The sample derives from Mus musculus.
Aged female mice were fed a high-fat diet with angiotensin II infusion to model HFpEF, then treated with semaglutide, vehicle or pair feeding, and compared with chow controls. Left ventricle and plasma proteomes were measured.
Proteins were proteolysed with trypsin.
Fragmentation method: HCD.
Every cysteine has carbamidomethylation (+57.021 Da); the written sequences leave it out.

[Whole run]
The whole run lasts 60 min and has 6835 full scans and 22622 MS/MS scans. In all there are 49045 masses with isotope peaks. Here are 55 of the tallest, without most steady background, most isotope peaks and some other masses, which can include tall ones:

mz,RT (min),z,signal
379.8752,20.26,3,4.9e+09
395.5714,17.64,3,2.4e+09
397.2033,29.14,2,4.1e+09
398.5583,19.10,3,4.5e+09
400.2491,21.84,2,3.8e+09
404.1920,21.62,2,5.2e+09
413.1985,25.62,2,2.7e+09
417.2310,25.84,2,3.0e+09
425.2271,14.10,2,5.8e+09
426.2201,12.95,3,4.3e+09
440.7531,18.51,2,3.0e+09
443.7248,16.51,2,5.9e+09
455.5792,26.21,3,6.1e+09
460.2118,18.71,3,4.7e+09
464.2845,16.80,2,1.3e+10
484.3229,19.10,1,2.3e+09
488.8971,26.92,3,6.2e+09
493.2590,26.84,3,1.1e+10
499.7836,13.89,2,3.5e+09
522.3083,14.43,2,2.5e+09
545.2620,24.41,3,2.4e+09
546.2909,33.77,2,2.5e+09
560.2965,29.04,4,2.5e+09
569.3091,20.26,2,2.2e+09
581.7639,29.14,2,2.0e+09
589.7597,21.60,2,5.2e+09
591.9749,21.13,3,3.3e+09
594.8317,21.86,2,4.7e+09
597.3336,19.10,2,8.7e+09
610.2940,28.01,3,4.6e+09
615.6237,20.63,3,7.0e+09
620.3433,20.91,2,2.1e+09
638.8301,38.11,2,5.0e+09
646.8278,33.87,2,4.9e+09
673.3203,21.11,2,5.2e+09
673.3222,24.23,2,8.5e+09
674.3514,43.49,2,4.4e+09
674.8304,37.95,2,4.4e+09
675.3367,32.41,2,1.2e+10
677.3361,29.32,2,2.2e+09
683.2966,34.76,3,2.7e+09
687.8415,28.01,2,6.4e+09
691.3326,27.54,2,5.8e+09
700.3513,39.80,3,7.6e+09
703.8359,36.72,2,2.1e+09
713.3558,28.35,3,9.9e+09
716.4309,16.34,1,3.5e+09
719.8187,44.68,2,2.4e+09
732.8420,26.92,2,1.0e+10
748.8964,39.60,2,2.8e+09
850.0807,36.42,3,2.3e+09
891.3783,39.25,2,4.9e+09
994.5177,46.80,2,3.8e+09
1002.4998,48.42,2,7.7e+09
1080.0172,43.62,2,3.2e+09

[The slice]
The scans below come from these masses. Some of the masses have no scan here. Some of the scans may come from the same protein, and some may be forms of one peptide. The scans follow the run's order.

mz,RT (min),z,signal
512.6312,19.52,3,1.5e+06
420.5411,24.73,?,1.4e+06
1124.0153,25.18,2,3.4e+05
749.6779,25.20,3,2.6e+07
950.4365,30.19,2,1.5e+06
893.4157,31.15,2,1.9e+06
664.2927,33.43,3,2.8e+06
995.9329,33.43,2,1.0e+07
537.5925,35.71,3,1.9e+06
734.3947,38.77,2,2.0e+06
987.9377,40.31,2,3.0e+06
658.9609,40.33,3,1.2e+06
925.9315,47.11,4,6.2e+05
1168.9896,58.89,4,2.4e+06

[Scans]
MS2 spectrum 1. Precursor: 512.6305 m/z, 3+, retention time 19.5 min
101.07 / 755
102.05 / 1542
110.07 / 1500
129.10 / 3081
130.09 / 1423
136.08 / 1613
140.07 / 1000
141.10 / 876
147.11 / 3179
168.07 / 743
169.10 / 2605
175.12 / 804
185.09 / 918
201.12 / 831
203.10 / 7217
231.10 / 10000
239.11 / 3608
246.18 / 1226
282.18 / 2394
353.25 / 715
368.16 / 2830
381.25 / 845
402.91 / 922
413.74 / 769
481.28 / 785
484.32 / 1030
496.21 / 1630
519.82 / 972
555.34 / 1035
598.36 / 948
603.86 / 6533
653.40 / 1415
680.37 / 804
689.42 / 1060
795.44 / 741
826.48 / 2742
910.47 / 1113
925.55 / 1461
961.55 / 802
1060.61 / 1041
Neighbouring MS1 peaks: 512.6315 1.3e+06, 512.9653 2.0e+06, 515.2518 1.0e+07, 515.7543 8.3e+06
Peptide: TEVPALVHKDTVVK - 99%
Assigned peaks: E immonium at 102.05, H immonium at 110.07, y1-H2O at 129.10, y1-NH3 at 130.09, int. PA-CO at 141.10, y1 at 147.11, int. PA at 169.10, int. TV at 201.12, a2 at 203.10, b2 at 231.10, y2 at 246.18, int. PAL at 282.18, int. VPAL at 381.25, y11+++ at 402.91, y7++ at 413.74, y9++ at 519.82, y10++ at 555.34, y11++ at 603.86, y12++ at 653.40, y6 at 689.42, y7 at 826.48, y8 at 925.55

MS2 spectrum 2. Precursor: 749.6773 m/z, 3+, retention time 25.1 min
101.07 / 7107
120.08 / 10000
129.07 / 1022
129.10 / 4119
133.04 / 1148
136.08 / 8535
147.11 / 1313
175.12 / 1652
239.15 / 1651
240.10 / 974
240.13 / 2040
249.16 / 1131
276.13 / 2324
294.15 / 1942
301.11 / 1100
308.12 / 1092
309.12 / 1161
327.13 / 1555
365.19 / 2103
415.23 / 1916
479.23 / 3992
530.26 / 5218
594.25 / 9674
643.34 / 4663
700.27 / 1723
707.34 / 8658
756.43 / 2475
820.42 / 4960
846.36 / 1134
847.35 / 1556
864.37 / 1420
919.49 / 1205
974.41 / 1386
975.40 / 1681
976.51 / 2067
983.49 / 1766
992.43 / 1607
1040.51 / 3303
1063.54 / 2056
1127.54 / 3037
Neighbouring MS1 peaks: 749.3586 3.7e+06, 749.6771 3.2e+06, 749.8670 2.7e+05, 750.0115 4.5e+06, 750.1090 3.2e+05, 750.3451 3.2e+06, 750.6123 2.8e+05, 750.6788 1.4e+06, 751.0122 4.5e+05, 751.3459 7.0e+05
Peptide: QKENGCFQQSGYLLN[Deamidated]NAM[Oxidation]K - 95%
Assigned peaks: a1 at 101.07, b2-H2O++ at 120.08, y1-H2O at 129.10, C(cam) immonium at 133.04, Y immonium at 136.08, y1 at 147.11, b2-H2O at 239.15, b2-NH3 at 240.13, int. FQ at 276.13, y2 at 294.15, int. ENG at 301.11, int. SGY at 308.12, y3 at 365.19, y4-CH4SO at 415.23, y4 at 479.23, y5-CH4SO at 530.26, y5 at 594.25, y6-CH4SO at 643.34, b6-NH3 at 700.27, y6 at 707.34, y7-CH4SO at 756.43, y7 at 820.42, b7-H2O at 846.36, b7-NH3 at 847.35, b7 at 864.37, y8-CH4SO at 919.49, b8-H2O at 974.41, b8-NH3 at 975.40, y9-CH4SO at 976.51, y8 at 983.49, b8 at 992.43, y9 at 1040.51, y10-CH4SO at 1063.54, y10 at 1127.54

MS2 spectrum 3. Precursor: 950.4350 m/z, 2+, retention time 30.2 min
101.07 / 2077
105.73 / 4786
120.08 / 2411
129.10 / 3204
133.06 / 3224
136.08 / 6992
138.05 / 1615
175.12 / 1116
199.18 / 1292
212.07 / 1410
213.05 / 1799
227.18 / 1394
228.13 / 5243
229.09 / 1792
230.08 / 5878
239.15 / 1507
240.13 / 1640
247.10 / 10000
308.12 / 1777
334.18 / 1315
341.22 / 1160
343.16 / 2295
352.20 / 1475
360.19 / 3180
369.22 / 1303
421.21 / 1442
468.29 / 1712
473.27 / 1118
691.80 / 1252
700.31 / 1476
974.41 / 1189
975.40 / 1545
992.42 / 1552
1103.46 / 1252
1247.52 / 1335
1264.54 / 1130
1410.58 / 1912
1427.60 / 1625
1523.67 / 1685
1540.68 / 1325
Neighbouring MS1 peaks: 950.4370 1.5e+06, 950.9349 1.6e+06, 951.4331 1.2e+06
Relative to scan 2, this peptide measures about 347.15 Da lighter. The peaks in common include scan 2's b8. Shifted by that mass: scan 2's y5 to 247.10 (y2 here), y6 to 360.19 (y3 here), y7 to 473.27 (y4 here).
Peptide: QKENGCFQQSGYLLNN - 90%
Assigned peaks: a1 at 101.07, F immonium at 120.08, y1 at 133.06, Y immonium at 136.08, int. LL-CO at 199.18, int. LL at 227.18, int. LN at 228.13, y2-H2O at 229.09, y2-NH3 at 230.08, b2-H2O at 239.15, b2-NH3 at 240.13, y2 at 247.10, int. SGY at 308.12, int. GYL at 334.18, int. LLN at 341.22, y3-NH3 at 343.16, y3 at 360.19, int. SGYL at 421.21, y4 at 473.27, b8-H2O at 974.41, b8-NH3 at 975.40, b8 at 992.42, b9-NH3 at 1103.46, b11-NH3 at 1247.52, b11 at 1264.54, b12-NH3 at 1410.58, b12 at 1427.60, b13-NH3 at 1523.67, b13 at 1540.68

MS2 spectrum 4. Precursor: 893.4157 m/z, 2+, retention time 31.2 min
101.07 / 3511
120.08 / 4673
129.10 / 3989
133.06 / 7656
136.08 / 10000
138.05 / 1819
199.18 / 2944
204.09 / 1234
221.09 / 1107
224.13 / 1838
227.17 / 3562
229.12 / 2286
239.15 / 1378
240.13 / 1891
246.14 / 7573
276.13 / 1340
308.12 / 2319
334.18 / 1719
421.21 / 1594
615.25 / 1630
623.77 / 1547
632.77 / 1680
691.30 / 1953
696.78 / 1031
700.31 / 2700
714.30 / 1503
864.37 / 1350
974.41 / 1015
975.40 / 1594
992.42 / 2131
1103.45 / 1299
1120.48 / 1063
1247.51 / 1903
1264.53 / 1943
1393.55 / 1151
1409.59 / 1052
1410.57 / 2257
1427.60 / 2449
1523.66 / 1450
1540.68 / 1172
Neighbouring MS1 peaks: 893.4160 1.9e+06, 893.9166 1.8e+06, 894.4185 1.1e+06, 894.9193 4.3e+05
Relative to scan 3, this peptide measures about 114.04 Da lighter. Shared peaks include that scan's b8, b11, b12, b13 and y1. Shifted by that mass: scan 3's y3 to 246.14 (y2 here).
Peptide: QKENGCFQQSGYLLN - 99%
Assigned peaks: a1 at 101.07, F immonium at 120.08, y1 at 133.06, Y immonium at 136.08, int. LL-CO at 199.18, int. GY at 221.09, int. LL at 227.17, y2-NH3 at 229.12, b2-H2O at 239.15, b2-NH3 at 240.13, y2 at 246.14, int. FQ at 276.13, int. SGY at 308.12, int. GYL at 334.18, int. SGYL at 421.21, b11-H2O++ at 623.77, b11++ at 632.77, b12++ at 714.30, b7 at 864.37, b8-H2O at 974.41, b8-NH3 at 975.40, b8 at 992.42, b9-NH3 at 1103.45, b9 at 1120.48, b11-NH3 at 1247.51, b11 at 1264.53, b12-H2O at 1409.59, b12-NH3 at 1410.57, b12 at 1427.60, b13-NH3 at 1523.66, b13 at 1540.68

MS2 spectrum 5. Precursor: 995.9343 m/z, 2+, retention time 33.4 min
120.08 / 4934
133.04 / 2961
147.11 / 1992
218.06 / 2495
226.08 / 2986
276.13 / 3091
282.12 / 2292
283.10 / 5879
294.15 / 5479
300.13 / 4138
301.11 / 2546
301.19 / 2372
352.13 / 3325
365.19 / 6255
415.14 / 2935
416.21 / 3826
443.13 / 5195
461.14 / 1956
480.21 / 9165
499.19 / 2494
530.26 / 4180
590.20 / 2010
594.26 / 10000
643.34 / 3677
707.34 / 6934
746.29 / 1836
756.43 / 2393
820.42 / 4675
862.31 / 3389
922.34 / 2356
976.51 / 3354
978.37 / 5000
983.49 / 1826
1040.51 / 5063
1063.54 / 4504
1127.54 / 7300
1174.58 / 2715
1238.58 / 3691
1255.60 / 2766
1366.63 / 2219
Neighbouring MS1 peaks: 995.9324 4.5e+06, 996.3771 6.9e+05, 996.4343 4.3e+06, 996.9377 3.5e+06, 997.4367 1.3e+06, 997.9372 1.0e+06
Relative to scan 2, the neutral mass is about 256.16 Da lighter. Shared peaks include scan 2's y2, y3, y5, y6, y7, y8, y9 and y10.
Peptide: ENGCFQQSGYLLNN[Deamidated]AM[Oxidation]K - 98%
Assigned peaks: F immonium at 120.08, C(cam) immonium at 133.04, y1 at 147.11, int. GC at 218.06, b2-H2O at 226.08, int. FQ at 276.13, b3-H2O at 283.10, y2 at 294.15, b3 at 301.11, y3-CH4SO at 301.19, y3 at 365.19, y4-CH4SO at 416.21, b4-H2O at 443.13, b4 at 461.14, y4 at 480.21, y5-CH4SO at 530.26, b5-H2O at 590.20, y5 at 594.26, y6-CH4SO at 643.34, y6 at 707.34, y7-CH4SO at 756.43, y7 at 820.42, y9-CH4SO at 976.51, y8 at 983.49, y9 at 1040.51, y10-CH4SO at 1063.54, y10 at 1127.54, y11-NH3 at 1238.58, y11 at 1255.60, y12-NH3 at 1366.63

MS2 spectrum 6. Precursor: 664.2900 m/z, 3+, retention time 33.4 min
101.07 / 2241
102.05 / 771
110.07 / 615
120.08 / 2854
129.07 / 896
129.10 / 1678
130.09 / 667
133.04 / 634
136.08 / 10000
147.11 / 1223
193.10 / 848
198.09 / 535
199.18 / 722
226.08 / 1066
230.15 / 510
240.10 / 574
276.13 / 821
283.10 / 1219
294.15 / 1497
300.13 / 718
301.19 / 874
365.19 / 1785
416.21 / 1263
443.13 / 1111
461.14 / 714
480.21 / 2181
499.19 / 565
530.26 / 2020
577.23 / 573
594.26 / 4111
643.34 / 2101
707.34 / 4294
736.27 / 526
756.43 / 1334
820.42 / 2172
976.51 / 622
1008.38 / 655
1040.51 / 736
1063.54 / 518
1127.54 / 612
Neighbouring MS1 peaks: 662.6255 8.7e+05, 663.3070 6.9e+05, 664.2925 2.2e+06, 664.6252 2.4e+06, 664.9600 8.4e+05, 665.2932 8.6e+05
The same neutral mass as scan 5, at another charge and at about the same time. Shared peaks include scan 5's y2, y3, y4, y5, y6, y7, y9 and y10.
Peptide: ENGCFQQSGYLLNN[Deamidated]AM[Oxidation]K - 95%
Assigned peaks: Q immonium at 101.07, a1 at 102.05, F immonium at 120.08, y1-H2O at 129.10, y1-NH3 at 130.09, C(cam) immonium at 133.04, Y immonium at 136.08, y1 at 147.11, b2-H2O at 226.08, y2-CH4SO at 230.15, int. FQ at 276.13, b3-H2O at 283.10, y2 at 294.15, y3-CH4SO at 301.19, y3 at 365.19, y4-CH4SO at 416.21, b4-H2O at 443.13, b4 at 461.14, y4 at 480.21, y5-CH4SO at 530.26, y5-NH3 at 577.23, y5 at 594.26, y6-CH4SO at 643.34, y6 at 707.34, b6 at 736.27, y7-CH4SO at 756.43, y7 at 820.42, y9-CH4SO at 976.51, b9 at 1008.38, y9 at 1040.51, y10-CH4SO at 1063.54, y10 at 1127.54

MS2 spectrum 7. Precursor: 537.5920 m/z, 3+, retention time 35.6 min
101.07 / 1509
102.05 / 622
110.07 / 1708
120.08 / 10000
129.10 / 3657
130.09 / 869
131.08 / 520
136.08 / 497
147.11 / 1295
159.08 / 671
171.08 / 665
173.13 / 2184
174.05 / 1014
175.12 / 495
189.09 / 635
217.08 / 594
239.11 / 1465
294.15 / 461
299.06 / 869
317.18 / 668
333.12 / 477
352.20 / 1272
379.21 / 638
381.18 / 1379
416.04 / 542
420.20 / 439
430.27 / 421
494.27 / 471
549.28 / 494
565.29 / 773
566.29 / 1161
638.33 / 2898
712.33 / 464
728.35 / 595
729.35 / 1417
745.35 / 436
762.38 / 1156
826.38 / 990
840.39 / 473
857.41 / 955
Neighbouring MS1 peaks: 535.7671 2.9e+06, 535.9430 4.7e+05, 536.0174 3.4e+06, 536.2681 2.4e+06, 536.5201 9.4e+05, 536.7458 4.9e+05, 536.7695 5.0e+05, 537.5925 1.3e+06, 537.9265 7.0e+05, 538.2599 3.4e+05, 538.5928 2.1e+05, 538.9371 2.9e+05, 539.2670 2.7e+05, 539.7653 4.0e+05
Peptide: THITNAFNW[Dioxidation]LSM[Oxidation]K - 90%
Assigned peaks: H immonium at 110.07, F immonium at 120.08, y1-H2O at 129.10, y1-NH3 at 130.09, y1 at 147.11, b2 at 239.11, y2 at 294.15, y3-CH4SO at 317.18, int. NW[Dioxidation] at 333.12, b3 at 352.20, y3 at 381.18, y4-CH4SO at 430.27, y4 at 494.27, b5-H2O at 549.28, b6 at 638.33, y5 at 712.33, y6-CH4SO at 762.38, y6 at 826.38

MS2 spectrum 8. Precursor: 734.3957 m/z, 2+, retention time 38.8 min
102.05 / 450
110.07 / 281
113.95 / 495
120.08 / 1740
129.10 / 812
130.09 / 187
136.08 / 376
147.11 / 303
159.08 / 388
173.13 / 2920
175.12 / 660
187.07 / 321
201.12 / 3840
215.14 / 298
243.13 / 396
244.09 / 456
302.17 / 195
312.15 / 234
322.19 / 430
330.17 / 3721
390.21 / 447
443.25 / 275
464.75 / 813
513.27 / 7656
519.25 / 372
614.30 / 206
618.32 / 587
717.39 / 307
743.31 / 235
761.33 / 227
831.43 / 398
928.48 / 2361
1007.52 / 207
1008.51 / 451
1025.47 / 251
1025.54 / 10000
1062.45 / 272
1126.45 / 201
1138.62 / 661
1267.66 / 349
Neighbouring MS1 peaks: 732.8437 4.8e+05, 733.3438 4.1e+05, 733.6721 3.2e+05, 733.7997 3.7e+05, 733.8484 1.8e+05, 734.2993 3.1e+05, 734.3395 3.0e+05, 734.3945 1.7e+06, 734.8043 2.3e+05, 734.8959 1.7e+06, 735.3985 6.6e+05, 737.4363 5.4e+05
Peptide: SLELPPNVVEGSAR - 99%
Assigned peaks: E immonium at 102.05, int. SA at 159.08, a2 at 173.13, y1 at 175.12, int. EG at 187.07, b2 at 201.12, int. LE-CO at 215.14, int. LE at 243.13, a3 at 302.17, b3-H2O at 312.15, b3 at 330.17, y4 at 390.21, b4 at 443.25, y9++ at 464.75, y10++ at 513.27, y5 at 519.25, y6 at 618.32, y7 at 717.39, y8 at 831.43, y9 at 928.48, y10-H2O at 1007.52, y10-NH3 at 1008.51, y10 at 1025.54, y11 at 1138.62, y12 at 1267.66

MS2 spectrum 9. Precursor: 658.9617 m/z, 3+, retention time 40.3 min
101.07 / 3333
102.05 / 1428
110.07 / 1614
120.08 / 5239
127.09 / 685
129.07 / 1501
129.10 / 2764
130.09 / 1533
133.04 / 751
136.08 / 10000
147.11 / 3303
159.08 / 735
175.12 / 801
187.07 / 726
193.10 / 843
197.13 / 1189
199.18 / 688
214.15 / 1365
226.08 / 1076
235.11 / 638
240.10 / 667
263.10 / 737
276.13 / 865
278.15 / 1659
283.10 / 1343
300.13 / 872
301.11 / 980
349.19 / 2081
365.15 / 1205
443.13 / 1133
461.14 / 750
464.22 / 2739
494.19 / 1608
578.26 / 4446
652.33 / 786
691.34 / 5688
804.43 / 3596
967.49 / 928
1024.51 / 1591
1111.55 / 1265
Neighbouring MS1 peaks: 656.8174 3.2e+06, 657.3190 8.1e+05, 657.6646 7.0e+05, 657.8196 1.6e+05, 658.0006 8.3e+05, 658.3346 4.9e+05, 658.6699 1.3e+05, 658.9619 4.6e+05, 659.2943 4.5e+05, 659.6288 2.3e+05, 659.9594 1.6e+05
Relative to scan 6, this peptide measures about 15.98 Da lighter. Shared peaks include scan 6's b4 and y1. Moved by the same mass: scan 6's y4 to 464.22, y5 to 578.26, y6 to 691.34, y7 to 804.43, y9 to 1024.51.
Peptide: ENGCFQQSGYLLNN[Deamidated]AMK - 95%
Assigned peaks: Q immonium at 101.07, a1 at 102.05, F immonium at 120.08, y1-H2O at 129.10, y1-NH3 at 130.09, C(cam) immonium at 133.04, Y immonium at 136.08, y1 at 147.11, int. N[Deamidated]A-CO at 159.08, int. N[Deamidated]A at 187.07, b2-H2O at 226.08, int. FQ at 276.13, y2 at 278.15, b3-H2O at 283.10, b3 at 301.11, y3 at 349.19, b4-H2O at 443.13, b4 at 461.14, y4 at 464.22, y5 at 578.26, y6 at 691.34, y7 at 804.43, y8 at 967.49, y9 at 1024.51, y10 at 1111.55

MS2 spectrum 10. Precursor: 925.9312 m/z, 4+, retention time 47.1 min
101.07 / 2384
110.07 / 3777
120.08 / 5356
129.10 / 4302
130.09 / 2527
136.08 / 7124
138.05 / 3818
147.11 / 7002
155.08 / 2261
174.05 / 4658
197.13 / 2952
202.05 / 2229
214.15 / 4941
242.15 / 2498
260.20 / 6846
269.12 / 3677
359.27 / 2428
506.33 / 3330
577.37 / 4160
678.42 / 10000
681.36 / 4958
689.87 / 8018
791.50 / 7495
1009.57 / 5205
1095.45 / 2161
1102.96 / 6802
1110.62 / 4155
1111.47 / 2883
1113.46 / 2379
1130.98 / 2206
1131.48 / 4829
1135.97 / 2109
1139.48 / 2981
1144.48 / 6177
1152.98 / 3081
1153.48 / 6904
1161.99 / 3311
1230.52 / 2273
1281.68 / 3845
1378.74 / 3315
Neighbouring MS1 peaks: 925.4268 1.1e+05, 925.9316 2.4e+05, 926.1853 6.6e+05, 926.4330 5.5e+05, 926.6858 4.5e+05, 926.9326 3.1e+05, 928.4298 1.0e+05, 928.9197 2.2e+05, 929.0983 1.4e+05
Peptide: QLNYQHSDGSYSTFGNHGGGNTPGNTW[Dioxidation]LTAFVLK - 40%
Assigned peaks: a1 at 101.07, H immonium at 110.07, F immonium at 120.08, y1-H2O at 129.10, y1-NH3 at 130.09, Y immonium at 136.08, y1 at 147.11, int. PG at 155.08, a2 at 214.15, b2 at 242.15, y2 at 260.20, int. PGN at 269.12, y3 at 359.27, y4 at 506.33, y5 at 577.37, y6 at 678.42, y12-NH3++ at 681.36, y12++ at 689.87, y7 at 791.50, y8 at 1009.57, b21-NH3++ at 1102.96, y9 at 1110.62, b21++ at 1111.47, b10-NH3 at 1113.46, b22-H2O++ at 1152.98, b22-NH3++ at 1153.48, b22++ at 1161.99, b24-NH3++ at 1230.52, y11 at 1281.68, y12 at 1378.74

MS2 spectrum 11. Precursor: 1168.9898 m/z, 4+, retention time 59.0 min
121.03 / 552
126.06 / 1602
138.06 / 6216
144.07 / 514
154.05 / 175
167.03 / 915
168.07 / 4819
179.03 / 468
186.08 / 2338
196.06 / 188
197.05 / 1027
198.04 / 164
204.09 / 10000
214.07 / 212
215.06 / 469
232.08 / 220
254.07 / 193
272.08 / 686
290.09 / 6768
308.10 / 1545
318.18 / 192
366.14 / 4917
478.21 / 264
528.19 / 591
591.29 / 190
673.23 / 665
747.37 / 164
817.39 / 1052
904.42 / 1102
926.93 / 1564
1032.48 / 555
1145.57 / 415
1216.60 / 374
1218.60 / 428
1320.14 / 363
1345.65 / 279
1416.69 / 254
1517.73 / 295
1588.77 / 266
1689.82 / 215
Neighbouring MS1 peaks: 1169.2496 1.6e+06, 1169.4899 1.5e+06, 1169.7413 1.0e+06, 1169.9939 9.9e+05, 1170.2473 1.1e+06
Peptide: SLGEVN[Glycan:HexNAc4Hex5NeuGc2]FTATAEALQSPELCGNK - 90%
Assigned peaks: HexNAc fragment oxonium at 138.06, HexNAc fragment oxonium at 144.07, HexNAc-2H2O oxonium at 168.07, HexNAc-H2O oxonium at 186.08, HexNAc oxonium at 204.09, NeuGc-H2O oxonium at 290.09, NeuGc oxonium at 308.10, y3 at 318.18, HexHexNAc oxonium at 366.14, y4 at 478.21, Hex2HexNAc oxonium at 528.19, y5 at 591.29, b7 at 747.37, y7 at 817.39, y8 at 904.42, y9 at 1032.48, y10 at 1145.57, y11 at 1216.60, Y0++ at 1218.60, Y1++ at 1320.14, y12 at 1345.65, y13 at 1416.69, y14 at 1517.73, y15 at 1588.77, y16 at 1689.82

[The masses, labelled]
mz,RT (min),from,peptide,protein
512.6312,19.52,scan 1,TEVPALVHKDTVVK,Pzp
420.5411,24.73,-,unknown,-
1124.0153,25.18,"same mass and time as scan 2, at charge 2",QKENGCFQQSGYLLN[Deamidated]NAM[Oxidation]K,Pzp
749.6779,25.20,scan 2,QKENGCFQQSGYLLN[Deamidated]NAM[Oxidation]K,Pzp
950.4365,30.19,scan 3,QKENGCFQQSGYLLNN,Pzp
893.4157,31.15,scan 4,QKENGCFQQSGYLLN,Pzp
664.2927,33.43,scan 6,ENGCFQQSGYLLNN[Deamidated]AM[Oxidation]K,Pzp
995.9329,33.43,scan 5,ENGCFQQSGYLLNN[Deamidated]AM[Oxidation]K,Pzp
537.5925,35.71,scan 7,THITNAFNW[Dioxidation]LSM[Oxidation]K,Pzp
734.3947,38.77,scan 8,SLELPPNVVEGSAR,Pzp
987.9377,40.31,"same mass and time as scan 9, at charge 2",ENGCFQQSGYLLNN[Deamidated]AMK,Pzp
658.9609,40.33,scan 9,ENGCFQQSGYLLNN[Deamidated]AMK,Pzp
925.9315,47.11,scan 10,QLNYQHSDGSYSTFGNHGGGNTPGNTW[Dioxidation]LTAFVLK (only a guess),"Pzp, if the peptide is right"
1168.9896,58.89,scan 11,SLGEVN[Glycan:HexNAc4Hex5NeuGc2]FTATAEALQSPELCGNK,Pzp

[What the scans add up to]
- Scans 1, 2, 3, 4, 5, 6, 7, 8, 9 and 11: 8 peptides of Pregnancy zone protein (Pzp, Q61838). These scans cover residues 876-898, 900-913, 944-957 and 1074-1105 of its 1495 residues. Scan 10 may belong here too.